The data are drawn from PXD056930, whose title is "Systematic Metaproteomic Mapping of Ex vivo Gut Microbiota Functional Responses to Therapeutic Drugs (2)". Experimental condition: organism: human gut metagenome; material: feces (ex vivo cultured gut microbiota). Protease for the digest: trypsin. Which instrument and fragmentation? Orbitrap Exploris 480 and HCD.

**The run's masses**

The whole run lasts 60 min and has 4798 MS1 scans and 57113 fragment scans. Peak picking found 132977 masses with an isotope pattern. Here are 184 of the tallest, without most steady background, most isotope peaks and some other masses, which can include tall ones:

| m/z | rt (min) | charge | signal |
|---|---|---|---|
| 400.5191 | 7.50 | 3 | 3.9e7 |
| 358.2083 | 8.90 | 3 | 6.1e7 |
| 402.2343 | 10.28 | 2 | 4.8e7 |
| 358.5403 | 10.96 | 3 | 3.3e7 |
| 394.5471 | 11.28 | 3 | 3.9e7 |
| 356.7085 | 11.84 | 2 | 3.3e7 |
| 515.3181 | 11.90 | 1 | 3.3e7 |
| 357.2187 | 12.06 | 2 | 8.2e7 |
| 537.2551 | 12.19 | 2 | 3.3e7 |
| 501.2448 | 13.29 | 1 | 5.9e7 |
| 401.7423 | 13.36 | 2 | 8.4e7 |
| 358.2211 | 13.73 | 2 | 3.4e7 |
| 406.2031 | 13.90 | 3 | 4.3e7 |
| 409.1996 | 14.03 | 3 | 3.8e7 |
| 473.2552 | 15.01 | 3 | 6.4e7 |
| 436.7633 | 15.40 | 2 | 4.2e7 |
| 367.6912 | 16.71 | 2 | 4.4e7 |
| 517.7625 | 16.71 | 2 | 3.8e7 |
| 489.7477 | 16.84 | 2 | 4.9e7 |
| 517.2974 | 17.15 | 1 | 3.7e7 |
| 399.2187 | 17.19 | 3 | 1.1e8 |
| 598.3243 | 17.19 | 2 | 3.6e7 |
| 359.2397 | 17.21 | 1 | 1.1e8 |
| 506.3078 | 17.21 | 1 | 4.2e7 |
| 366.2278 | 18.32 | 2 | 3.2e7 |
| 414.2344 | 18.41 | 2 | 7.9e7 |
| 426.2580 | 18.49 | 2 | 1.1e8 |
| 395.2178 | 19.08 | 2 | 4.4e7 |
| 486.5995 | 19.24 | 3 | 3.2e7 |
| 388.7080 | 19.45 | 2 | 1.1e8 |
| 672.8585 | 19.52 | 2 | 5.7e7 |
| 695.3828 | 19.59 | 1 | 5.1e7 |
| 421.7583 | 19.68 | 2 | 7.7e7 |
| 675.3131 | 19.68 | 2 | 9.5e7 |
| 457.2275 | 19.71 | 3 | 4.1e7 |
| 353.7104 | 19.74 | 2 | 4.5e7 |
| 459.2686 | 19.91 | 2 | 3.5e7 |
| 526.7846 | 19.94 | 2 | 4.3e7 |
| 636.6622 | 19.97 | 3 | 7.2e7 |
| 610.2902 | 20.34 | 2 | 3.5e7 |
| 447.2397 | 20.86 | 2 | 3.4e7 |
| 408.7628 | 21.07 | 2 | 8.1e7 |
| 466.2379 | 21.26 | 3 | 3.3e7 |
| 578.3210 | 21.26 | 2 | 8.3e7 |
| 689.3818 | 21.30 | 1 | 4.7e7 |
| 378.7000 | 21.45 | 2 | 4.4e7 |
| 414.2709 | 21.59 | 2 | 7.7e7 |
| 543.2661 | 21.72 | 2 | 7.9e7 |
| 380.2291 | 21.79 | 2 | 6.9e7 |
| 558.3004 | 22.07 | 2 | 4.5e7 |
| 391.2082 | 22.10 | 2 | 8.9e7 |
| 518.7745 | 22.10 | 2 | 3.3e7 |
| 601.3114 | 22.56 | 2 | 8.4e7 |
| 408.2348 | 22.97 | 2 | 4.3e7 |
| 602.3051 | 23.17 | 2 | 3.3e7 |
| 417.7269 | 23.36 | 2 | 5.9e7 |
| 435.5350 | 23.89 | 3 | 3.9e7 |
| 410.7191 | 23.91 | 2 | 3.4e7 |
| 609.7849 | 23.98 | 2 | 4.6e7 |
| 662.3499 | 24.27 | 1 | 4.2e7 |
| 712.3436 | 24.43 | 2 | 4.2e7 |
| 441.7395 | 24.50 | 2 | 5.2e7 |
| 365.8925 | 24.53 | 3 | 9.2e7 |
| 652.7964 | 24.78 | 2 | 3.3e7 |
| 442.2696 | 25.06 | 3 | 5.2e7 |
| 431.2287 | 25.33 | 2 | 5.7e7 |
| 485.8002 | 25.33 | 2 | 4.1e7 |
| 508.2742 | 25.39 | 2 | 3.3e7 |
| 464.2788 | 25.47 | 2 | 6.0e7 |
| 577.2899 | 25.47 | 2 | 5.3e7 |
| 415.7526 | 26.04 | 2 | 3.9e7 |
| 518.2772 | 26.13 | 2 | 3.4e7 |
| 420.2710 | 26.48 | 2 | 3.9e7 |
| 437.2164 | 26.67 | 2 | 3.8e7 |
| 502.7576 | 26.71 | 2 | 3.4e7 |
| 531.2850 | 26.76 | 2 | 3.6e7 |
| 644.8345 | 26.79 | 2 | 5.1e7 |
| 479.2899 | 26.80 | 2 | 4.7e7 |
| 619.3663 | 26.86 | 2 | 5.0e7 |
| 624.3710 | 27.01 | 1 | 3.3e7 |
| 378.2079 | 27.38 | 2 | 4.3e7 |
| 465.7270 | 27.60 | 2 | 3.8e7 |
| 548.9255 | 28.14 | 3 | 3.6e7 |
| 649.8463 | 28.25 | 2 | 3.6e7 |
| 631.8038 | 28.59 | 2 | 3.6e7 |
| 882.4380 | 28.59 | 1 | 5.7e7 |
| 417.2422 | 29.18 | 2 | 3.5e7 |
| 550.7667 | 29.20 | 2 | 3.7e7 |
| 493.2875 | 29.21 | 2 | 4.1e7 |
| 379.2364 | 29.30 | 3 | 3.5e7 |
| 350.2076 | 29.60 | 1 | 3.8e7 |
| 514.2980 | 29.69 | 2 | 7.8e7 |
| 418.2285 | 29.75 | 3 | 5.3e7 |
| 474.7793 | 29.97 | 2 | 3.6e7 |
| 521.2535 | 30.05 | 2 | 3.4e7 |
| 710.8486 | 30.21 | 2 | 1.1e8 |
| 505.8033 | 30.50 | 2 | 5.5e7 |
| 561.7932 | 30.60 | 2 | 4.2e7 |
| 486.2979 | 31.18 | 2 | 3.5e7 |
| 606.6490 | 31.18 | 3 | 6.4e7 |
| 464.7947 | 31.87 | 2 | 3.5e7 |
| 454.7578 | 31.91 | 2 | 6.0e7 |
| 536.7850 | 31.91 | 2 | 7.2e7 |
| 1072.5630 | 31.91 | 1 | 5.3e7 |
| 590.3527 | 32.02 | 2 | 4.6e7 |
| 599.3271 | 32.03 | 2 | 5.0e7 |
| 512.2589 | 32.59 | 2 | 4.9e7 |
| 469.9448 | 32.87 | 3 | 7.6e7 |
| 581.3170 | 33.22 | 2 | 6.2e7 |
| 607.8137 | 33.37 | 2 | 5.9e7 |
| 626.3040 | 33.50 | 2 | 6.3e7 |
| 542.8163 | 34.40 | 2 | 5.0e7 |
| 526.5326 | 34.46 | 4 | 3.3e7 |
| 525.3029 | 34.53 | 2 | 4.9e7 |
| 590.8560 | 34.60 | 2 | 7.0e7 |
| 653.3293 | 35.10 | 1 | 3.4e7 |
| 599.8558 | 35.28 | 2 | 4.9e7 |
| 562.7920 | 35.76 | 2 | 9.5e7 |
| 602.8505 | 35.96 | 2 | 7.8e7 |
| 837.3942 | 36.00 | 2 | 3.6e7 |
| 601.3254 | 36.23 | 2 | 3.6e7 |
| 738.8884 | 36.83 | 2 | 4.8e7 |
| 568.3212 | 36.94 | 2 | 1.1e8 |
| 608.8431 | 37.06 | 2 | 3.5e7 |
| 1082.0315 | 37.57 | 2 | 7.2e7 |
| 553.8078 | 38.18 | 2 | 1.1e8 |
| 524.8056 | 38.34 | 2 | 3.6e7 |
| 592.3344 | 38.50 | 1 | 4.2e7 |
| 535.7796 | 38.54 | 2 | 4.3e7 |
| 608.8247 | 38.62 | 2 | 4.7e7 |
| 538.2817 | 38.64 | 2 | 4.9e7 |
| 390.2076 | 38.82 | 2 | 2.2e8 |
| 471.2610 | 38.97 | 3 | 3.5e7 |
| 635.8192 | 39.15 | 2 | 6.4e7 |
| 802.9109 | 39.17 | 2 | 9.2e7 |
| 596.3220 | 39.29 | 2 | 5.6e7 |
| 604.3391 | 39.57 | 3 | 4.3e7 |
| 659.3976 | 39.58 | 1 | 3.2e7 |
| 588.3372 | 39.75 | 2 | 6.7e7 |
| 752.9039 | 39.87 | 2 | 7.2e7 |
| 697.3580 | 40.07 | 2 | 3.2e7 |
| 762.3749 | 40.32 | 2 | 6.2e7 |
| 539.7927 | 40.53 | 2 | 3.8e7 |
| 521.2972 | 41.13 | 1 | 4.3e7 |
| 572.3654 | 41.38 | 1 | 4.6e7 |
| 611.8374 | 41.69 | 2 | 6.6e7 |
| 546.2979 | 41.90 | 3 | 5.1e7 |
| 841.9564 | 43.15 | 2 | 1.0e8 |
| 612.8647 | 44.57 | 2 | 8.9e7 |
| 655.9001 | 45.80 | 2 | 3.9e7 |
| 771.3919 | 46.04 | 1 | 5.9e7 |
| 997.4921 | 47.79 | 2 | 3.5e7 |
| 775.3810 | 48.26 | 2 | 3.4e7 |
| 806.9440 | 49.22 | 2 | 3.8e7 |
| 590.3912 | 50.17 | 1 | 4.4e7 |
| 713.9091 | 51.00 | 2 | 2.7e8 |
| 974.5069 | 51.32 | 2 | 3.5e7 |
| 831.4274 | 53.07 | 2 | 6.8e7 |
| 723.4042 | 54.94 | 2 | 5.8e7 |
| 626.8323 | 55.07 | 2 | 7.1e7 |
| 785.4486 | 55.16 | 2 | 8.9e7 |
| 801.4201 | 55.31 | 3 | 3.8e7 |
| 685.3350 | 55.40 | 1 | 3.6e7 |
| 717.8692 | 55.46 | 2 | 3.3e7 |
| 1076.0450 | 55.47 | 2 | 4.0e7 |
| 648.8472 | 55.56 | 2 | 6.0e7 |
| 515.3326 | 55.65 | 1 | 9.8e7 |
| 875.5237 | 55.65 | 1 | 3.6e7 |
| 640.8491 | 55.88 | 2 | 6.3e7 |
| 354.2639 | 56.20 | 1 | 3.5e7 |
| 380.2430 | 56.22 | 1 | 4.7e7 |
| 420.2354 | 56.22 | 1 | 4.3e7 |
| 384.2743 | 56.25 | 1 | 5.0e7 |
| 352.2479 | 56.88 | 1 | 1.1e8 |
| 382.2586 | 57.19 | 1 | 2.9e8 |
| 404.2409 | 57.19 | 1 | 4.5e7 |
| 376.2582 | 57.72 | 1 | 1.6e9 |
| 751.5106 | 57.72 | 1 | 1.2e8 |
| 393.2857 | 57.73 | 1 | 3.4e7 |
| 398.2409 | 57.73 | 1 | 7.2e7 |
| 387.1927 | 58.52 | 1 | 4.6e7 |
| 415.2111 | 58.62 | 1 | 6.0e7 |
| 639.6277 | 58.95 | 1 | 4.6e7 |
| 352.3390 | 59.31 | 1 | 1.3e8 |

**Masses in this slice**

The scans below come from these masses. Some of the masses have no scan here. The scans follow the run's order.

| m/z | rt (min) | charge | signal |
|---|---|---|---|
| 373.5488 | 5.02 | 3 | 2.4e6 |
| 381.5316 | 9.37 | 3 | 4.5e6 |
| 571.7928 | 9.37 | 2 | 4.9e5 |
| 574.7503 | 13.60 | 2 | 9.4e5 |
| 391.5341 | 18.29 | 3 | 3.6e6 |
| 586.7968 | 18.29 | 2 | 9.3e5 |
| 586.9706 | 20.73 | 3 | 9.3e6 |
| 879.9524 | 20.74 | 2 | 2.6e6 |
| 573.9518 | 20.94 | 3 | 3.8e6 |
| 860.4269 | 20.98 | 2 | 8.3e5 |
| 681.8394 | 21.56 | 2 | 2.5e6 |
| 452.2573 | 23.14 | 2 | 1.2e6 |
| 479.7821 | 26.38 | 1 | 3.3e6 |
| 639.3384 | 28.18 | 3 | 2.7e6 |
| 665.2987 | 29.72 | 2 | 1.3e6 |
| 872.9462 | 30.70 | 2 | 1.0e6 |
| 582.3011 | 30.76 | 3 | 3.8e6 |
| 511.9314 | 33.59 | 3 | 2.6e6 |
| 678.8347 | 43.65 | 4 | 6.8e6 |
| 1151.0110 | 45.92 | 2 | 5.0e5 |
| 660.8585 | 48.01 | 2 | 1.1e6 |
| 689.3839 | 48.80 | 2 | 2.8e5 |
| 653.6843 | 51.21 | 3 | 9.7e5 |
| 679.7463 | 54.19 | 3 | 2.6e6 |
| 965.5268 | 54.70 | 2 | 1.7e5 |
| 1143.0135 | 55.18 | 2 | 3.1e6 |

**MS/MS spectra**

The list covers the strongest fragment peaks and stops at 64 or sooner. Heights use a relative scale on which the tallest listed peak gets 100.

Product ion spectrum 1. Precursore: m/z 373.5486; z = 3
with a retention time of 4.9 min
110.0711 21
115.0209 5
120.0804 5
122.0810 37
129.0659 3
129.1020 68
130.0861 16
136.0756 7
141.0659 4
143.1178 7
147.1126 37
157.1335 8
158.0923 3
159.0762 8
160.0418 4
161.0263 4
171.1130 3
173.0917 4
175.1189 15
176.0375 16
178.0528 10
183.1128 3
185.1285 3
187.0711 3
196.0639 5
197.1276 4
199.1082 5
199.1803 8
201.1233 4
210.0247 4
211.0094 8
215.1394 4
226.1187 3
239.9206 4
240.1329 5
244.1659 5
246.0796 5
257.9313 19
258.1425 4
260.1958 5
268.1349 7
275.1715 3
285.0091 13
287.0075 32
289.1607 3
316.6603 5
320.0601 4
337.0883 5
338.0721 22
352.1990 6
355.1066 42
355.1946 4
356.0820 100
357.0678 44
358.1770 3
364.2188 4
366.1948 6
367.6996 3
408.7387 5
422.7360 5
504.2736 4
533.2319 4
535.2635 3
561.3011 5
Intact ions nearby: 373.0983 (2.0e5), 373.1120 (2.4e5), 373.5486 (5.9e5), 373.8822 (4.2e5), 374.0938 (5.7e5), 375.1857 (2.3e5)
Matches: unidentified

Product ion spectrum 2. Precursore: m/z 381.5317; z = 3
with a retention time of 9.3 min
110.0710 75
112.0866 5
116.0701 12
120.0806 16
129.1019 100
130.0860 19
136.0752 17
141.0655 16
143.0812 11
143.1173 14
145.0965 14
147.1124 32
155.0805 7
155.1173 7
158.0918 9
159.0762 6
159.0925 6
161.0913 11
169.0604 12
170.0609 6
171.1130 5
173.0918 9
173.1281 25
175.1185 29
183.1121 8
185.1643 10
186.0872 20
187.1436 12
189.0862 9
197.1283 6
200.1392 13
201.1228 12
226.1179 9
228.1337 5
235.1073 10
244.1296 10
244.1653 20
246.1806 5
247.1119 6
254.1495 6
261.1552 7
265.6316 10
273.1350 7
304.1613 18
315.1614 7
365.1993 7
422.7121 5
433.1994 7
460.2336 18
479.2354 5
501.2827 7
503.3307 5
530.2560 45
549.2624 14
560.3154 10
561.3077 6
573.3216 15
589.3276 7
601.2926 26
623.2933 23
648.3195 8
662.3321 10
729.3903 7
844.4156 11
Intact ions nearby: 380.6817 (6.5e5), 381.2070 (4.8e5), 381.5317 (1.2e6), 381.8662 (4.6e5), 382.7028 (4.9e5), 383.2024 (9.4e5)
Matches:
1. ANIDKAPEER	0.99
What each peak is:
  175.1185 y1+
  304.1613 y2+
  433.1994 y3+
  530.2560 y4+
  265.6316 y4++
  601.2926 y5+
  729.3903 y6+
  365.1993 y6++
  844.4156 y7+
  422.7121 y7++
  186.0872 b2+
  169.0604 b2-NH3+
  158.0918 a2+
  112.0866 imm R-NH3

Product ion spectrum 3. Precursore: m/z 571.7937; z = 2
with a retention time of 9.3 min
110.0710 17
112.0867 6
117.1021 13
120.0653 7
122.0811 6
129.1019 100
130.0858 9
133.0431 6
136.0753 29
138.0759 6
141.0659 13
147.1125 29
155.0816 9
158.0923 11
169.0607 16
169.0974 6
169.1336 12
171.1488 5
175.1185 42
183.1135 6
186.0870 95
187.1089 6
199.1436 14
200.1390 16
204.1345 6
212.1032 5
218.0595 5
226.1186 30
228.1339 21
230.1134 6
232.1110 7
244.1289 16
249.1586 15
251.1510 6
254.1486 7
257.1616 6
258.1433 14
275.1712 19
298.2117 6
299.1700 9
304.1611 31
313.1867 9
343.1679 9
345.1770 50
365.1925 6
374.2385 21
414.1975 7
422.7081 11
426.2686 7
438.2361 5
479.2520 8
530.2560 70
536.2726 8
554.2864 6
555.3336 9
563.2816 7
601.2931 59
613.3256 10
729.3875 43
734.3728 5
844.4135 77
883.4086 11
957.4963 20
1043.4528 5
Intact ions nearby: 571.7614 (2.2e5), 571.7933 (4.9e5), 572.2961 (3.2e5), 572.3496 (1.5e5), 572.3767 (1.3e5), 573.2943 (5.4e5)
The same neutral mass as scan 2, in a different charge state and at about the same time. Recurring here: scan 2's b2+, y1+, y2+, y4+, y5+, y6+, y7+ and y7++.
Matches:
1. ANIDKAPEER	0.99
What each peak is:
  175.1185 y1+
  304.1611 y2+
  530.2560 y4+
  601.2931 y5+
  729.3875 y6+
  844.4135 y7+
  422.7081 y7++
  957.4963 y8+
  479.2520 y8++
  536.2726 y9++
  186.0870 b2+
  299.1700 b3+
  414.1975 b4+
  613.3256 b6+
  169.0607 b2-NH3+
  158.0923 a2+
  563.2816 precursor-NH3++
  169.0974 int. AP
  200.1390 int. KA
  228.1339 int. NI
  244.1289 int. DK
  112.0867 imm R-NH3

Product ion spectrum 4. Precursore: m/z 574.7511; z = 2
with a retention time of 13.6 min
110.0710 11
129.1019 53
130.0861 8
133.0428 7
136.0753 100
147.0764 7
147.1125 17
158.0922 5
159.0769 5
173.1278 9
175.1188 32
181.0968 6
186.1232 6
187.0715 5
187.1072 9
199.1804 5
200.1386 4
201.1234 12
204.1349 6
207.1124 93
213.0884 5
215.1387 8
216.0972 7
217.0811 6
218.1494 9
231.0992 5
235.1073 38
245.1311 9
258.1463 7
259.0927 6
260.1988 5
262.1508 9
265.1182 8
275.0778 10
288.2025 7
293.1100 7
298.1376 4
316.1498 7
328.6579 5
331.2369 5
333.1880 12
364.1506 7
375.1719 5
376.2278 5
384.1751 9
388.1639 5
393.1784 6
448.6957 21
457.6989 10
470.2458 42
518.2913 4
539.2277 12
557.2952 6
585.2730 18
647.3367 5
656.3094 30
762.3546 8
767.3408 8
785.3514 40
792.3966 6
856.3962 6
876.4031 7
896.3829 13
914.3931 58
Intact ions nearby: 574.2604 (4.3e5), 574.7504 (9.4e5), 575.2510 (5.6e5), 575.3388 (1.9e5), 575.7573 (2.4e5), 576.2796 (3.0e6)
Matches:
1. AYEEADHASR	0.99
What each peak is:
  175.1188 y1+
  262.1508 y2+
  333.1880 y3+
  470.2458 y4+
  585.2730 y5+
  656.3094 y6+
  328.6579 y6++
  785.3514 y7+
  393.1784 y7++
  914.3931 y8+
  457.6989 y8++
  539.2277 y9++
  235.1073 b2+
  364.1506 b3+
  158.0922 y1-NH3+
  767.3408 y7-H2O+
  384.1751 y7-H2O++
  896.3829 y8-H2O+
  448.6957 y8-H2O++
  207.1124 a2+
  159.0769 int. AS
  187.0715 int. AD
  231.0992 int. EE-CO
  259.0927 int. EE
  265.1182 int. YE-CO
  293.1100 int. YE
  110.0710 imm H
  136.0753 imm Y

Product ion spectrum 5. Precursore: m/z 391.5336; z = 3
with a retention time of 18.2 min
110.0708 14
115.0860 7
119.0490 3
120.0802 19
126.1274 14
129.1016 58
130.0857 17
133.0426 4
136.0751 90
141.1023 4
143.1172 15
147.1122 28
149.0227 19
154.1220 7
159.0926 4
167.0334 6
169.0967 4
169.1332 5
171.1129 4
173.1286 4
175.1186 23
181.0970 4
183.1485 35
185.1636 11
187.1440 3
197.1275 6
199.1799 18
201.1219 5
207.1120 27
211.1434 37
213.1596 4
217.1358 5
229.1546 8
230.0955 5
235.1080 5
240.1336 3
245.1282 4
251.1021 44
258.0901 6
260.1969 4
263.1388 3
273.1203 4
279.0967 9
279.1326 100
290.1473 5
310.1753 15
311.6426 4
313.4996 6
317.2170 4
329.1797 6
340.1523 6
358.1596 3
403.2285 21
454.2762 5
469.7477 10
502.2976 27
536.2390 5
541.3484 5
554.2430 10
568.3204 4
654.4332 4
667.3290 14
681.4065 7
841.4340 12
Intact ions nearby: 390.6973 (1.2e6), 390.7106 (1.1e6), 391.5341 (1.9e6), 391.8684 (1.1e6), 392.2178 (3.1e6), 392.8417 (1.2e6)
Matches:
1. YAPC[Carbamidomethyl]INHGLK	0.50
2. YAPC[Carbamidomethyl]INHGIK	0.50
What each peak is (best match):
  147.1122 y1+
  260.1969 y2+
  317.2170 y3+
  454.2762 y4+
  568.3204 y5+
  681.4065 y6+
  841.4340 y7+
  469.7477 y8++
  313.4996 y8+++
  235.1080 b2+
  129.1016 y1-H2O+
  130.0857 y1-NH3+
  207.1120 a2+
  110.0708 imm H
  133.0426 imm C(cam)
  136.0751 imm Y

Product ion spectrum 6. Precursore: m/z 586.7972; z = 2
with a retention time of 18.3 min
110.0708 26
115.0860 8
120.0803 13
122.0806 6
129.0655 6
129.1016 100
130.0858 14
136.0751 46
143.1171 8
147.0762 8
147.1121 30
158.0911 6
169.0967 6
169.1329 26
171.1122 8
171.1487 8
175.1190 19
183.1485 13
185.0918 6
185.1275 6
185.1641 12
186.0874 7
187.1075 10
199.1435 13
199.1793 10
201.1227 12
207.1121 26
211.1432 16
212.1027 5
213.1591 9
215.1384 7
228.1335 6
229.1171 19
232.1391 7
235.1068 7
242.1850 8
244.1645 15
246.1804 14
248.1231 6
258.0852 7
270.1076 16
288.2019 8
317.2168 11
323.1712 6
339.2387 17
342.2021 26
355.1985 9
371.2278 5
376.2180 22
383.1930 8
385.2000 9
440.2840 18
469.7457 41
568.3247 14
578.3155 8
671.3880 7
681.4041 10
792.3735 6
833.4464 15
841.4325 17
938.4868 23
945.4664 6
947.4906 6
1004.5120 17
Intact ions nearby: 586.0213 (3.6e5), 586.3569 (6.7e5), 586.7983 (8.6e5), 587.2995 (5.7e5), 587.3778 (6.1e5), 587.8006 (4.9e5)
Matches:
1. YAPC[Carbamidomethyl]INHGLK	0.50
2. YAPC[Carbamidomethyl]INHGIK	0.50
What each peak is (best match):
  147.1121 y1+
  317.2168 y3+
  568.3247 y5+
  681.4041 y6+
  841.4325 y7+
  938.4868 y8+
  469.7457 y8++
  235.1068 b2+
  129.1016 y1-H2O+
  130.0858 y1-NH3+
  242.1850 y2-H2O+
  207.1121 a2+
  110.0708 imm H
  136.0751 imm Y

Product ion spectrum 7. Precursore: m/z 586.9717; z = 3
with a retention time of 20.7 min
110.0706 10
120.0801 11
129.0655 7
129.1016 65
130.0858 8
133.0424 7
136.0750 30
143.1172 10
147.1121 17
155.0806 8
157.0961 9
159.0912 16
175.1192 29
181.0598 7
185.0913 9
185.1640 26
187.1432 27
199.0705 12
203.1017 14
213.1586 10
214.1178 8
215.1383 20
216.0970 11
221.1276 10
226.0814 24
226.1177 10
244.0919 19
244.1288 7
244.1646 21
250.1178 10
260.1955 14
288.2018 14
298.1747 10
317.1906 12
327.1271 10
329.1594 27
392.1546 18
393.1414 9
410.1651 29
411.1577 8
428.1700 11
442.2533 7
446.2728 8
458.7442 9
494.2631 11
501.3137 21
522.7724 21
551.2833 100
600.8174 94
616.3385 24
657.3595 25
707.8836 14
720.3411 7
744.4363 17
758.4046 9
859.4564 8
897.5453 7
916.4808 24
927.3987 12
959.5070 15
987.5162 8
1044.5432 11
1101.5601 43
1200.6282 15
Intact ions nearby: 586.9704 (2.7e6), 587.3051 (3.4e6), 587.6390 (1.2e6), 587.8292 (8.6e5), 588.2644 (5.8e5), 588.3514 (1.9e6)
Matches:
1. ENTTIVGGAGDKDAIAAR	0.99
What each peak is:
  175.1192 y1+
  317.1906 y3+
  501.3137 y5+
  616.3385 y6+
  744.4363 y7+
  859.4564 y8+
  916.4808 y9+
  458.7442 y9++
  987.5162 y10+
  494.2631 y10++
  1044.5432 y11+
  522.7724 y11++
  1101.5601 y12+
  551.2833 y12++
  1200.6282 y13+
  600.8174 y13++
  657.3595 y14++
  707.8836 y15++
  758.4046 y16++
  244.0919 b2+
  226.0814 b2-H2O+
  327.1271 b3-H2O+
  216.0970 a2+
  129.0655 int. GA
  129.1016 int. VG-CO
  157.0961 int. VG
  185.0913 int. TT-H2O
  185.1640 int. IV-CO
  187.1432 int. TI-CO
  203.1017 int. TT
  213.1586 int. IV
  214.1178 int. VGG
  215.1383 int. TI
  244.1288 int. DK

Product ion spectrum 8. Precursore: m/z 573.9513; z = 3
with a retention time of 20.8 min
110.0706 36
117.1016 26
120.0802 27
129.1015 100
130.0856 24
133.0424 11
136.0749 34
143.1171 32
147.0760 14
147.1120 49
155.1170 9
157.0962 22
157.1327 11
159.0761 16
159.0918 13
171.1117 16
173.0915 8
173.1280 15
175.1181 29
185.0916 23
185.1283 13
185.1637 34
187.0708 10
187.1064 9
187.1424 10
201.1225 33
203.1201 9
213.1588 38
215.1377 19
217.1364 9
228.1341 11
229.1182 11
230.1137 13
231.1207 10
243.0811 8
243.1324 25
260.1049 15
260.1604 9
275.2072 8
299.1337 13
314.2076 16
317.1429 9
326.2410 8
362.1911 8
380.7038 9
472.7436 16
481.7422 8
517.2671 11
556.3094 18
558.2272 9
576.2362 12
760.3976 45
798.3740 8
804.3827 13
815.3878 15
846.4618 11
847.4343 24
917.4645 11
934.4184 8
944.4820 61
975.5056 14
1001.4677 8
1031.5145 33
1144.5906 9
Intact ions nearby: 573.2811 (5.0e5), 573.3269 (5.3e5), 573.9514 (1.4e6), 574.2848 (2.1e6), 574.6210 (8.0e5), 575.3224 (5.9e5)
Matches:
1. VC[Carbamidomethyl]SGTALSPSPDC[Carbamidomethyl]LKK	0.99
What each peak is:
  147.1120 y1+
  275.2072 y2+
  760.3976 y6+
  380.7038 y6++
  847.4343 y7+
  944.4820 y8+
  472.7436 y8++
  1031.5145 y9+
  1144.5906 y10+
  260.1049 b2+
  576.2362 b6+
  129.1015 y1-H2O+
  130.0856 y1-NH3+
  558.2272 b6-H2O+
  230.1137 int. GTA
  317.1429 int. SGTA
  133.0424 imm C(cam)

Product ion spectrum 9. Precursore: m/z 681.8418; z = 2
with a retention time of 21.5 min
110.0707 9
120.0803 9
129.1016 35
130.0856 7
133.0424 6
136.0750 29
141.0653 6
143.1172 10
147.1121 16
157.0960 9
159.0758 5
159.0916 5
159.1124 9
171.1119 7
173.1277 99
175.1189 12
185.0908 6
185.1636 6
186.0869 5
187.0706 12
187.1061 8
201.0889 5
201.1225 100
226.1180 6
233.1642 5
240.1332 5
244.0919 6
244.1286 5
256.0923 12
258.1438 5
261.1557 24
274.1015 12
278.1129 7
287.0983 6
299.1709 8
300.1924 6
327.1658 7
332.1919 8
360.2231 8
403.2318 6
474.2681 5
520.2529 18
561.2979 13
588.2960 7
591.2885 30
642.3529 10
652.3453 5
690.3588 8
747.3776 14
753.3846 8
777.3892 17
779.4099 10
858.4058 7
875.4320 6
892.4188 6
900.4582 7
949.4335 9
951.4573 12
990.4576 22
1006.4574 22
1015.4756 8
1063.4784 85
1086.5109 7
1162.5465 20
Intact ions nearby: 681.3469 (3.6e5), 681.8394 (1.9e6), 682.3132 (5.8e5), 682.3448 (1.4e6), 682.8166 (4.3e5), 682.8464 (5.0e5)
Matches:
1. SLVGGGDSVAC[Carbamidomethyl]VNK	0.99
What each peak is:
  147.1121 y1+
  261.1557 y2+
  360.2231 y3+
  520.2529 y4+
  591.2885 y5+
  690.3588 y6+
  777.3892 y7+
  892.4188 y8+
  949.4335 y9+
  1006.4574 y10+
  1063.4784 y11+
  1162.5465 y12+
  201.1225 b2+
  300.1924 b3+
  129.1016 y1-H2O+
  130.0856 y1-NH3+
  244.1286 y2-NH3+
  173.1277 a2+
  143.1172 int. VA-CO
  157.0960 int. VG
  159.1124 int. SV-CO
  171.1119 int. VA
  187.1061 int. SV
  240.1332 int. SVA-H2O
  258.1438 int. SVA
  287.0983 int. GGGD
  133.0424 imm C(cam)

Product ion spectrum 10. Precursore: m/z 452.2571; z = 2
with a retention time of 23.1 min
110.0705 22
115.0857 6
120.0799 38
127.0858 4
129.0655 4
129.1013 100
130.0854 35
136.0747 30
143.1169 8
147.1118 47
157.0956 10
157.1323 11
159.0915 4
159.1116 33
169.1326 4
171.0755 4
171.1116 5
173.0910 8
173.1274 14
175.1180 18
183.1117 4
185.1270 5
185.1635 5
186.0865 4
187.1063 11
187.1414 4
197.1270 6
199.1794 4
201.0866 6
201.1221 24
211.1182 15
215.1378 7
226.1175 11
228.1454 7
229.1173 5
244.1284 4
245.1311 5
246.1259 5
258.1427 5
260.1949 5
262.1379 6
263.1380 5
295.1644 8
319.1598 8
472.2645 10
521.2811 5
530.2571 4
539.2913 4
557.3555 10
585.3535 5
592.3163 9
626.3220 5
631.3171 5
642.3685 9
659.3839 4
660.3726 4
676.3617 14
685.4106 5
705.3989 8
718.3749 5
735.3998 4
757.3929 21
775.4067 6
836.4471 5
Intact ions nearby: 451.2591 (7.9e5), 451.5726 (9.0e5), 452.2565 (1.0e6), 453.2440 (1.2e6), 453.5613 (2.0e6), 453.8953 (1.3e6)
Matches:
1. ARPFIGDK	0.98
What each peak is:
  147.1118 y1+
  262.1379 y2+
  319.1598 y3+
  676.3617 y6+
  228.1454 b2+
  472.2645 b4+
  585.3535 b5+
  642.3685 b6+
  757.3929 b7+
  129.1013 y1-H2O+
  130.0854 y1-NH3+
  244.1284 y2-H2O+
  211.1182 b2-NH3+
  557.3555 a5+
  530.2571 int. PFIGD
  120.0799 imm F

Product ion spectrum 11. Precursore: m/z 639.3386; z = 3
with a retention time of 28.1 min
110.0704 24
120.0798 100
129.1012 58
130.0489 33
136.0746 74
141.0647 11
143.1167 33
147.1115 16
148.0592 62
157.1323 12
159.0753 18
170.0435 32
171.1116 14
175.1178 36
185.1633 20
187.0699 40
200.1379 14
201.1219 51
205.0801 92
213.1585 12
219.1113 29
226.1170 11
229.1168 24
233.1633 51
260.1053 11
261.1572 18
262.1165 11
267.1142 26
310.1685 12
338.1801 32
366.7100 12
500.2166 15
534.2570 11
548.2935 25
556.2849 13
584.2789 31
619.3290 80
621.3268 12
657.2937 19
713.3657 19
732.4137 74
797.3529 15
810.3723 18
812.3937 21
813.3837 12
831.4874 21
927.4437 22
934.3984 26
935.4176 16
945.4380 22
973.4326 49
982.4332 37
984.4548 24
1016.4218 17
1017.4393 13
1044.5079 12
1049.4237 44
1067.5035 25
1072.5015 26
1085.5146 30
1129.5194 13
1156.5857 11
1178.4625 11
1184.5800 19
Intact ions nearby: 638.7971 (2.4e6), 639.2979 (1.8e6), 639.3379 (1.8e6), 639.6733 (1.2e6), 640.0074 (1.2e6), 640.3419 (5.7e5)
Matches:
1. VNDREVVDGTVIAMNKR	0.90
What each peak is:
  175.1178 y1+
  548.2935 y4+
  619.3290 y5+
  310.1685 y5++
  732.4137 y6+
  366.7100 y6++
  831.4874 y7+
  927.4437 b8+
  1085.5146 b10+
  1184.5800 b11+
  1067.5035 b10-H2O+
  534.2570 b10-H2O++
  584.2789 b11-NH3++
  1156.5857 a11+
Likely also present: VEDGGYGFDYR (2+, m/z 639.27): b2+ 229.1168, y2+ 338.1801, y5+ 657.2937, y8+ 934.3984, y9+ 1049.4237, y10+ 1178.4625

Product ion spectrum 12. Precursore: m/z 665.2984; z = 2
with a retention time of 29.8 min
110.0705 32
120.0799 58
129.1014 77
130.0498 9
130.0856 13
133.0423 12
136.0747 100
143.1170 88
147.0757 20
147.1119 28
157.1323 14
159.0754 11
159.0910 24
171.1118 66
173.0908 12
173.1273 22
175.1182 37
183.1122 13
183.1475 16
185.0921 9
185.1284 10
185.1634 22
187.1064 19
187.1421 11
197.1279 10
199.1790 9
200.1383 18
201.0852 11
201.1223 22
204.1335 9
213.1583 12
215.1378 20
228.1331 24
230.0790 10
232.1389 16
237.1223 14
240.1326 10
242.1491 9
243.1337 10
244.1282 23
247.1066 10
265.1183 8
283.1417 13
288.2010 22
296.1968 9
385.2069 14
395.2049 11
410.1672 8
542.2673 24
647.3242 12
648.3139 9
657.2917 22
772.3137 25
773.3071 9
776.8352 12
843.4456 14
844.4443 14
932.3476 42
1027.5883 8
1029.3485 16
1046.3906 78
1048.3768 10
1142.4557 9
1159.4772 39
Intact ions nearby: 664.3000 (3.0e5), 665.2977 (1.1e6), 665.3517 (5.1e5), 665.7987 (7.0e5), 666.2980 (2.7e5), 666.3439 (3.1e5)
Matches:
1. AVINC[Carbamidomethyl]DDFYGR	0.99
What each peak is:
  175.1182 y1+
  232.1389 y2+
  395.2049 y3+
  542.2673 y4+
  657.2917 y5+
  772.3137 y6+
  932.3476 y7+
  1046.3906 y8+
  1159.4772 y9+
  171.1118 b2+
  1142.4557 y9-NH3+
  143.1170 a2+
  185.1634 int. VI-CO
  200.1383 int. IN-CO
  213.1583 int. VI
  228.1331 int. IN
  120.0799 imm F
  133.0423 imm C(cam)
  136.0747 imm Y

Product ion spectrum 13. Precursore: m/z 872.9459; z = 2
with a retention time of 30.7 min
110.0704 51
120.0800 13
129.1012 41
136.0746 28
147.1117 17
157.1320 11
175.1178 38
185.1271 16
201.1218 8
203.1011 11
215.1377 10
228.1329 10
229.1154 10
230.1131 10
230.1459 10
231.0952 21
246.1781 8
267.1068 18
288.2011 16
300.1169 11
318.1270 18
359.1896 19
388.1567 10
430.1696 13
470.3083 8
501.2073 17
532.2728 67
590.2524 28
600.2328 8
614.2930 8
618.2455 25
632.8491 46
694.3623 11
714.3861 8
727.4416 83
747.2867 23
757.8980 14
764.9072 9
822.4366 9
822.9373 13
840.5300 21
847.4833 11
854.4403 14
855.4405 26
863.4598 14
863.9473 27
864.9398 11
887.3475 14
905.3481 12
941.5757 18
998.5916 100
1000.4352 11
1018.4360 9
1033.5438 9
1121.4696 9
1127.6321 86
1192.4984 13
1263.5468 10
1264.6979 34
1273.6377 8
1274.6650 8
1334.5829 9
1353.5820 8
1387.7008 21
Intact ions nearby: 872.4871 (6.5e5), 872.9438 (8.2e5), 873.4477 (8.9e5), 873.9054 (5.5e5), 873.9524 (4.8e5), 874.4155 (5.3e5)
Matches:
1. TESYHEGTIPLQTLR	0.99
What each peak is:
  175.1178 y1+
  288.2011 y2+
  727.4416 y6+
  840.5300 y7+
  941.5757 y8+
  998.5916 y9+
  1127.6321 y10+
  1264.6979 y11+
  632.8491 y11++
  714.3861 y12++
  757.8980 y13++
  231.0952 b2+
  318.1270 b3+
  618.2455 b5+
  747.2867 b6+
  905.3481 b8+
  1018.4360 b9+
  300.1169 b3-H2O+
  600.2328 b5-H2O+
  887.3475 b8-H2O+
  1000.4352 b9-H2O+
  203.1011 a2+
  590.2524 a5+
  863.9473 precursor-H2O++
  215.1377 int. TI
  230.1131 int. QT
  267.1068 int. HE
  388.1567 int. SYH
  430.1696 int. YHE
  110.0704 imm H
  136.0746 imm Y

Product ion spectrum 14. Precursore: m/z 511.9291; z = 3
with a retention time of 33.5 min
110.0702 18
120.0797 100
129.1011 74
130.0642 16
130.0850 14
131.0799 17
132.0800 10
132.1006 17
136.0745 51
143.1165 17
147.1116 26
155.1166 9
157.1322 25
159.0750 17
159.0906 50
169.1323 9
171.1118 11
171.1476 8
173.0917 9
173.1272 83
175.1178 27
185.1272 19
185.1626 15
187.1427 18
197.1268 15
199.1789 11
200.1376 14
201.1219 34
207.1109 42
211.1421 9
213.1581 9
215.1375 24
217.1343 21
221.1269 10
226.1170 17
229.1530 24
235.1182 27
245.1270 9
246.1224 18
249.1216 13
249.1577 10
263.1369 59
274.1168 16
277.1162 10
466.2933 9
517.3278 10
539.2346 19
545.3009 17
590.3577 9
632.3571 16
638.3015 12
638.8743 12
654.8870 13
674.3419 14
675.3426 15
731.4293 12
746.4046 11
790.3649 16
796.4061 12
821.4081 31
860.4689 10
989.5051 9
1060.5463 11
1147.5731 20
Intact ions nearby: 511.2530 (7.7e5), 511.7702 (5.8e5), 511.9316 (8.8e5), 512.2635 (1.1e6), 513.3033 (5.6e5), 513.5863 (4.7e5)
Matches:
1. LSWSAEEVDEKLK	0.99
What each peak is:
  147.1116 y1+
  517.3278 y4+
  632.3571 y5+
  731.4293 y6+
  860.4689 y7+
  989.5051 y8+
  1060.5463 y9+
  1147.5731 y10+
  201.1219 b2+
  129.1011 y1-H2O+
  130.0850 y1-NH3+
  173.1272 a2+
  159.0906 imm W

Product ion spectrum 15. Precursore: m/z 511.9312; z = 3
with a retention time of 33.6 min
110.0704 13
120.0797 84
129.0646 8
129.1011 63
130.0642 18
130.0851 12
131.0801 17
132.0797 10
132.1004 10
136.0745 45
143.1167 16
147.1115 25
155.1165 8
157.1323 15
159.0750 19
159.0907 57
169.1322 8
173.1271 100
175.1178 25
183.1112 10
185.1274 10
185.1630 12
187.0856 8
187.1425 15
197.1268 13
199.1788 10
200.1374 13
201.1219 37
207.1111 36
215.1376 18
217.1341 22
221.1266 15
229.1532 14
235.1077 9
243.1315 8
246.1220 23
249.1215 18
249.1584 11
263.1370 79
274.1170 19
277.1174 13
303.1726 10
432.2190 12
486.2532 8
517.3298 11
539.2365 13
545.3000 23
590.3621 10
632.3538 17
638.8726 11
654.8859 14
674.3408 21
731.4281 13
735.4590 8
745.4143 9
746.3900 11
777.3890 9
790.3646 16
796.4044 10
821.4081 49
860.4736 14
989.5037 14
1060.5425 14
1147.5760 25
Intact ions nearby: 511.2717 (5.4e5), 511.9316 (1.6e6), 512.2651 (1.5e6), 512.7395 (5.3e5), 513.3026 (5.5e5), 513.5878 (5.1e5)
The same precursor as scan 14 and at about the same time. Shared peaks include scan 14's y1+, y4+, y5+, y6+, y7+, y8+, y9+ and y10+.
Matches:
1. LSWSAEEVDEKLK	0.99
What each peak is:
  147.1115 y1+
  517.3298 y4+
  632.3538 y5+
  731.4281 y6+
  860.4736 y7+
  989.5037 y8+
  1060.5425 y9+
  1147.5760 y10+
  201.1219 b2+
  129.1011 y1-H2O+
  130.0851 y1-NH3+
  486.2532 y8-H2O++
  183.1112 b2-H2O+
  173.1271 a2+
  159.0907 imm W

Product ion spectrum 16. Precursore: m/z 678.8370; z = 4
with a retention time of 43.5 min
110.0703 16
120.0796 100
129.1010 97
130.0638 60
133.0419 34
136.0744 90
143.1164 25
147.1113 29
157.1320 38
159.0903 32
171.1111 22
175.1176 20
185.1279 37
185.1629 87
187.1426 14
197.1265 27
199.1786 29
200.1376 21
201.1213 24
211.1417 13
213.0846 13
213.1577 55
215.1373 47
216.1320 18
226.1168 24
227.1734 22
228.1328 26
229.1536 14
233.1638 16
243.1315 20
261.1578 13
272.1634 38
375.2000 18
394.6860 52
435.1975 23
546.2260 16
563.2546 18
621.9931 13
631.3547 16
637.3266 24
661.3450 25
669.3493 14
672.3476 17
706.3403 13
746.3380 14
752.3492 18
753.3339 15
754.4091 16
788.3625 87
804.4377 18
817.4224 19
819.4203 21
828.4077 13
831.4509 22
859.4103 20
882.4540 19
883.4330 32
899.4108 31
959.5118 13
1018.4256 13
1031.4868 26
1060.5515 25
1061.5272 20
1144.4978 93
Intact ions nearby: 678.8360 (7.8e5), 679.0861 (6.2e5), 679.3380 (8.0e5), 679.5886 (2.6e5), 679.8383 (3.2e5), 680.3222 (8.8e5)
Matches:
1. SKEIVDISGLTHGIGWC[Carbamidomethyl]APQQGAC[Carbamidomethyl]K	0.90
What each peak is:
  147.1113 y1+
  435.1975 y4+
  563.2546 y5+
  788.3625 y7+
  394.6860 y7++
  752.3492 y21+++
  216.1320 b2+
  672.3476 b6+
  669.3493 b13++
  129.1010 y1-H2O+
  546.2260 y5-NH3+
  228.1328 int. GIG
  110.0703 imm H
  133.0419 imm C(cam)
  159.0903 imm W

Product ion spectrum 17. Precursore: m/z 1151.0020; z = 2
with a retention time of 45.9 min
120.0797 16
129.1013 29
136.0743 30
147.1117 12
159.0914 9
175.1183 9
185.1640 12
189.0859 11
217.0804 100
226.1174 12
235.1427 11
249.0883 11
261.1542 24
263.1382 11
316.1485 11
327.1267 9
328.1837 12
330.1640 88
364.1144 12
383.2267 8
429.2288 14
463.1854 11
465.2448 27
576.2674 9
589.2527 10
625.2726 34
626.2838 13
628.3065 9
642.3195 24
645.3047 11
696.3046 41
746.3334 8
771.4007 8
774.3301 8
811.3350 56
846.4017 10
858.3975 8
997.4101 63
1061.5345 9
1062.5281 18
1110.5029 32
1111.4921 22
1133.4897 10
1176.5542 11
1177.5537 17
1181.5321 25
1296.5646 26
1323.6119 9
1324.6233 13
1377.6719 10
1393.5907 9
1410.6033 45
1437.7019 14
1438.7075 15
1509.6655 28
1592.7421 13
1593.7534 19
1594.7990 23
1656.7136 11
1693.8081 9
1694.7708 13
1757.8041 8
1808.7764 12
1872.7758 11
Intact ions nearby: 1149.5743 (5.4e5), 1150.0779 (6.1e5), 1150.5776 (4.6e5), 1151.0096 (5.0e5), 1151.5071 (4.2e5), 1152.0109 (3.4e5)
Matches:
1. SEIVDTM[Oxidation]VNDALWDAC[Carbamidomethyl]GFNK	0.45
2. SELVDTM[Oxidation]VNDALWDAC[Carbamidomethyl]GFNK	0.45
What each peak is (best match):
  147.1117 y1+
  261.1542 y2+
  465.2448 y4+
  625.2726 y5+
  696.3046 y6+
  811.3350 y7+
  997.4101 y8+
  1110.5029 y9+
  1181.5321 y10+
  1296.5646 y11+
  1410.6033 y12+
  1509.6655 y13+
  1656.7136 y14+
  1872.7758 y16+
  217.0804 b2+
  330.1640 b3+
  429.2288 b4+
  645.3047 b6+
  129.1013 y1-H2O+
  746.3334 y13-H2O++
  1808.7764 y16-CH4SO+
  774.3301 b7-H2O+
  189.0859 a2+
  249.0883 int. TM[Oxidation]
  316.1485 int. VDT
  328.1837 int. IVD
  364.1144 int. DTM[Oxidation]
  463.1854 int. VDTM[Oxidation]
  120.0797 imm F
  159.0914 imm W

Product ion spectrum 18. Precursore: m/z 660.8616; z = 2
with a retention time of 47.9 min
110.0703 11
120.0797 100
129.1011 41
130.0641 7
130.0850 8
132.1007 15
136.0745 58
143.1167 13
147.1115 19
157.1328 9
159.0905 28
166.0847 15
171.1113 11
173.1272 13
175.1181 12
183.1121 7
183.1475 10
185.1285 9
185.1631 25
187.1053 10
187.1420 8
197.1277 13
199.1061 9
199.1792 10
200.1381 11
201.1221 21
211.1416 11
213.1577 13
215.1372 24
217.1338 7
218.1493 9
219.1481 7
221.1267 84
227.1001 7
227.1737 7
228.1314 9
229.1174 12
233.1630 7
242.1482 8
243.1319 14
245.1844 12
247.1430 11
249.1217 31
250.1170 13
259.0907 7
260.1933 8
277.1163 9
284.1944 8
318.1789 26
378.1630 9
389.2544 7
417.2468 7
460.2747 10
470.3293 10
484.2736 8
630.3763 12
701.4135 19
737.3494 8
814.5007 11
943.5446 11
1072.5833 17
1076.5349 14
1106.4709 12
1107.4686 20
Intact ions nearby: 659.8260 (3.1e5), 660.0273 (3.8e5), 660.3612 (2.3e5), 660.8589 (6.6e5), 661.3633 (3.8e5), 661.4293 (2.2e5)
Matches:
1. TFEELAGIIEAK	0.90
What each peak is:
  147.1115 y1+
  218.1493 y2+
  460.2747 y4+
  630.3763 y6+
  701.4135 y7+
  814.5007 y8+
  943.5446 y9+
  1072.5833 y10+
  249.1217 b2+
  378.1630 b3+
  129.1011 y1-H2O+
  130.0850 y1-NH3+
  200.1381 y2-H2O+
  201.1221 y2-NH3+
  221.1267 a2+
  242.1482 int. LAG
  284.1944 int. GII
  120.0797 imm F

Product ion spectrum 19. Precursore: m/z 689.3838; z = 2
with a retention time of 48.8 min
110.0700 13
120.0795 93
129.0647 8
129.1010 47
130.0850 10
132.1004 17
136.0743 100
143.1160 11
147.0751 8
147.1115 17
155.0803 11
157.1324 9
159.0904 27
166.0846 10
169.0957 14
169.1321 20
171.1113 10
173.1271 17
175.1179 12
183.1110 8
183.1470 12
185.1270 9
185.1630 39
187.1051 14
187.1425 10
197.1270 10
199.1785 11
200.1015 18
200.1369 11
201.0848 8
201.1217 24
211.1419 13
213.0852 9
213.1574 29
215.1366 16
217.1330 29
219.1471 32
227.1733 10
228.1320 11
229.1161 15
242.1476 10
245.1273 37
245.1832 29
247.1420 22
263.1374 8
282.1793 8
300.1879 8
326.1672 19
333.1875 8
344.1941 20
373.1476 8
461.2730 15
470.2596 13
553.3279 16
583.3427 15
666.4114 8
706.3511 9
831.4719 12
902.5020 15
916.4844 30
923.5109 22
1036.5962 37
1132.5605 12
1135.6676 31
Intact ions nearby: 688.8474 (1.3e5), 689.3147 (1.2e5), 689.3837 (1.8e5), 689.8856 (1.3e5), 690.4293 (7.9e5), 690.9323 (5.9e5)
Matches:
1. GAAYLAGLATGVWK	0.70
What each peak is:
  147.1115 y1+
  333.1875 y2+
  831.4719 y8+
  902.5020 y9+
  129.0647 b2+
  200.1015 b3+
  129.1010 y1-H2O+
  130.0850 y1-NH3+
  136.0743 imm Y
  159.0904 imm W

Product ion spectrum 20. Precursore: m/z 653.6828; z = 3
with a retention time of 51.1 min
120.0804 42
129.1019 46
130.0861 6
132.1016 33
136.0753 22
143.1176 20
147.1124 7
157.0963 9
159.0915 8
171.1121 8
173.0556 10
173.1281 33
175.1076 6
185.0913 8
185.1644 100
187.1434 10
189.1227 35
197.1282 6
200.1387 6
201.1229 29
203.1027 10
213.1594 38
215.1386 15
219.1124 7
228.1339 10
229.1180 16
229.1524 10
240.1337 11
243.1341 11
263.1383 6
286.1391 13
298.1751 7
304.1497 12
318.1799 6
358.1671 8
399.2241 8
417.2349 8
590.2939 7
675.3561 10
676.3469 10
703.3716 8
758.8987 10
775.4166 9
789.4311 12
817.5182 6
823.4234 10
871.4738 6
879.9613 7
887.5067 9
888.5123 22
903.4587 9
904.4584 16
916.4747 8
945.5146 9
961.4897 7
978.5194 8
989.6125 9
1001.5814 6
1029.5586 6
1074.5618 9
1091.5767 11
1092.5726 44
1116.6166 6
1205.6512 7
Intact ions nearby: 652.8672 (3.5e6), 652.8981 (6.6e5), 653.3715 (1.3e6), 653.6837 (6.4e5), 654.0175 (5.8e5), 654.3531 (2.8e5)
Matches:
1. SLIETLDELNKIQTEGR	0.90
What each peak is:
  590.2939 y5+
  703.3716 y6+
  945.5146 y8+
  758.8987 y13++
  823.4234 y14++
  879.9613 y15++
  201.1229 b2+
  173.1281 a2+

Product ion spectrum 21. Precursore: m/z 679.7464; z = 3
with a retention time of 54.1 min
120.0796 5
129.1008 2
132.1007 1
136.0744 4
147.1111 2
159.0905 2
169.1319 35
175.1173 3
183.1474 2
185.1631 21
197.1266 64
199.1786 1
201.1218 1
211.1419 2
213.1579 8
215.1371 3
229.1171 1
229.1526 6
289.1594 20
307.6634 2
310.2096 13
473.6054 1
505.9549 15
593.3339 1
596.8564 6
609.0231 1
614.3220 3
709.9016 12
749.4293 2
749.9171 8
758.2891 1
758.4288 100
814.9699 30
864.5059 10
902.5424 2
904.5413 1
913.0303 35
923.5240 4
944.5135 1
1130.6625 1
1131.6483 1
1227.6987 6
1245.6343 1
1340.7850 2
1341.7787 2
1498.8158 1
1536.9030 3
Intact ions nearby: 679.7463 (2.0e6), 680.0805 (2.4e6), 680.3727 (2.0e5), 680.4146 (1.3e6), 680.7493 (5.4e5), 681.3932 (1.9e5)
Matches:
1. IVPVIPPELRPLVPLDGGR	0.99
What each peak is:
  175.1173 y1+
  289.1594 y3+
  614.3220 y6+
  307.6634 y6++
  923.5240 y9+
  596.8564 y11++
  709.9016 y13++
  758.4288 y14++
  814.9699 y15++
  864.5059 y16++
  913.0303 y17++
  609.0231 y17+++
  213.1579 b2+
  310.2096 b3+
  1498.8158 y14-NH3+
  749.4293 y14-H2O++
  749.9171 y14-NH3++
  185.1631 a2+
  169.1319 int. VP-CO
  183.1474 int. IP-CO
  197.1266 int. VP
  201.1218 int. LD-CO
  211.1419 int. IP
  229.1171 int. LD
  593.3339 int. PPELR

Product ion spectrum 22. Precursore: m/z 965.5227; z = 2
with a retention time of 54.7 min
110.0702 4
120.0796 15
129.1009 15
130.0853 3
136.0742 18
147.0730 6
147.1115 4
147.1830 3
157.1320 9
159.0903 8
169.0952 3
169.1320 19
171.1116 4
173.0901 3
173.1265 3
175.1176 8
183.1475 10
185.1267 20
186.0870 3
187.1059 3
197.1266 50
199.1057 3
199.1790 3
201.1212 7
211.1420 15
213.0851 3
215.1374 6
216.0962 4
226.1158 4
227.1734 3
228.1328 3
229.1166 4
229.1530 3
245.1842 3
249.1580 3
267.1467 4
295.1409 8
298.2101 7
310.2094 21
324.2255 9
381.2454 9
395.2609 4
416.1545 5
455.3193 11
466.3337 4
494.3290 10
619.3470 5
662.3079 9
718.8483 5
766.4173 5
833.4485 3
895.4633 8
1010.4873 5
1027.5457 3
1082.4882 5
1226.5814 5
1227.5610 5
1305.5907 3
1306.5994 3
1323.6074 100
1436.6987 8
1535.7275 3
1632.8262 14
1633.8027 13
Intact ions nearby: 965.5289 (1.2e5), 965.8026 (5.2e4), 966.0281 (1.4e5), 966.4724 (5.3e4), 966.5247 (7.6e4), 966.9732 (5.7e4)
Matches:
1. ALLPVIPSEDEFPYAIR	0.99
What each peak is:
  175.1176 y1+
  619.3470 y5+
  766.4173 y6+
  895.4633 y7+
  1010.4873 y8+
  1323.6074 y11+
  662.3079 y11++
  1436.6987 y12+
  718.8483 y12++
  1632.8262 y14+
  185.1267 b2+
  298.2101 b3+
  395.2609 b4+
  494.3290 b5+
  1305.5907 y11-H2O+
  157.1320 a2+
  466.3337 a5+
  169.1320 int. PV-CO
  183.1475 int. LP-CO
  197.1266 int. PV
  199.1790 int. LL-CO
  211.1420 int. LP
  227.1734 int. LL
  310.2094 int. LPV
  324.2255 int. LLP
  120.0796 imm F
  136.0742 imm Y
  1306.5994 y11-H2O+ isotope

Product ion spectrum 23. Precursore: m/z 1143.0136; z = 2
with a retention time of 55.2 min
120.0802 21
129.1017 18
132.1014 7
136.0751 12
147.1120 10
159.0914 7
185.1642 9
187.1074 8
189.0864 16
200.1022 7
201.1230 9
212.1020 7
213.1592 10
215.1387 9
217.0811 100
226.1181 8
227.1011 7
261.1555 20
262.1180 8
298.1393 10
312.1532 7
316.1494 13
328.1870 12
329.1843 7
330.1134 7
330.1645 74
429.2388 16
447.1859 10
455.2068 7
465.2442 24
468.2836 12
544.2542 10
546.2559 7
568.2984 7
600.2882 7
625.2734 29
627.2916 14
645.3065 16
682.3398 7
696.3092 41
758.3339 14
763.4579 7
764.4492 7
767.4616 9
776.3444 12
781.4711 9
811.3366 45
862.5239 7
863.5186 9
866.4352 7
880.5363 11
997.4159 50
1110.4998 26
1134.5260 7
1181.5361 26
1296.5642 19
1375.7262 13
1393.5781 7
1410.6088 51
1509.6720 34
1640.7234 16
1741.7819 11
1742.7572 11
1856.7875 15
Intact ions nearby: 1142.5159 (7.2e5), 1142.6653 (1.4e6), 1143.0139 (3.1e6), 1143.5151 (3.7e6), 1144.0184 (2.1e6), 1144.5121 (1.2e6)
Matches:
1. SEIVDTMVNDALWDAC[Carbamidomethyl]GFNK	0.50
2. SELVDTMVNDALWDAC[Carbamidomethyl]GFNK	0.50
What each peak is (best match):
  147.1120 y1+
  261.1555 y2+
  465.2442 y4+
  625.2734 y5+
  696.3092 y6+
  811.3366 y7+
  997.4159 y8+
  1110.4998 y9+
  1181.5361 y10+
  1296.5642 y11+
  1410.6088 y12+
  1509.6720 y13+
  1640.7234 y14+
  1856.7875 y16+
  217.0811 b2+
  330.1645 b3+
  544.2542 b5+
  645.3065 b6+
  776.3444 b7+
  129.1017 y1-H2O+
  1393.5781 y12-NH3+
  312.1532 b3-H2O+
  627.2916 b6-H2O+
  758.3339 b7-H2O+
  189.0864 a2+
  185.1642 int. IV-CO
  213.1592 int. IV
  262.1180 int. FN
  298.1393 int. VDT-H2O
  316.1494 int. VDT
  328.1870 int. IVD
  447.1859 int. VDTM
  120.0802 imm F
  159.0914 imm W

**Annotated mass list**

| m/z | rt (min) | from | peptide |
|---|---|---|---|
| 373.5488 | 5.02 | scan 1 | not assigned |
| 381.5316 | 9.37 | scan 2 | ANIDKAPEER |
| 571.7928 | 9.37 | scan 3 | ANIDKAPEER |
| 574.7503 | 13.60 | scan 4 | AYEEADHASR |
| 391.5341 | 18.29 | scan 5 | YAPC[Carbamidomethyl]INHGLK (I or L uncertain) |
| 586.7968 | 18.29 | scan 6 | YAPC[Carbamidomethyl]INHGLK (I or L uncertain) |
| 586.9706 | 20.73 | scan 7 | ENTTIVGGAGDKDAIAAR |
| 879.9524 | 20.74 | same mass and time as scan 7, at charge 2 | ENTTIVGGAGDKDAIAAR |
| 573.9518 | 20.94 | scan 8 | VC[Carbamidomethyl]SGTALSPSPDC[Carbamidomethyl]LKK |
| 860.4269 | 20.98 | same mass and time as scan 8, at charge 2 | VC[Carbamidomethyl]SGTALSPSPDC[Carbamidomethyl]LKK |
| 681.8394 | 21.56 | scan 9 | SLVGGGDSVAC[Carbamidomethyl]VNK |
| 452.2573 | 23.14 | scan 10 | ARPFIGDK |
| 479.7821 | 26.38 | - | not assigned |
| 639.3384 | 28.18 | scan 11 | VNDREVVDGTVIAMNKR |
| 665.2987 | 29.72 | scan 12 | AVINC[Carbamidomethyl]DDFYGR |
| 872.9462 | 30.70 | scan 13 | TESYHEGTIPLQTLR |
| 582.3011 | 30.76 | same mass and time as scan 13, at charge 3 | TESYHEGTIPLQTLR |
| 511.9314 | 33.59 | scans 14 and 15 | LSWSAEEVDEKLK |
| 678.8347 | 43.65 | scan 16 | SKEIVDISGLTHGIGWC[Carbamidomethyl]APQQGAC[Carbamidomethyl]K |
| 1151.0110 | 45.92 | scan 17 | SEIVDTM[Oxidation]VNDALWDAC[Carbamidomethyl]GFNK (I or L uncertain) |
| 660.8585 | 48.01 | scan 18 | TFEELAGIIEAK |
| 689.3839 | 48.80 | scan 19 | GAAYLAGLATGVWK (uncertain) |
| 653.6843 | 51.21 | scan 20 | SLIETLDELNKIQTEGR |
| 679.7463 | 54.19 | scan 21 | IVPVIPPELRPLVPLDGGR |
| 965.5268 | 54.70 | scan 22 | ALLPVIPSEDEFPYAIR |
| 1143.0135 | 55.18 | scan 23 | SEIVDTMVNDALWDAC[Carbamidomethyl]GFNK (I or L uncertain) |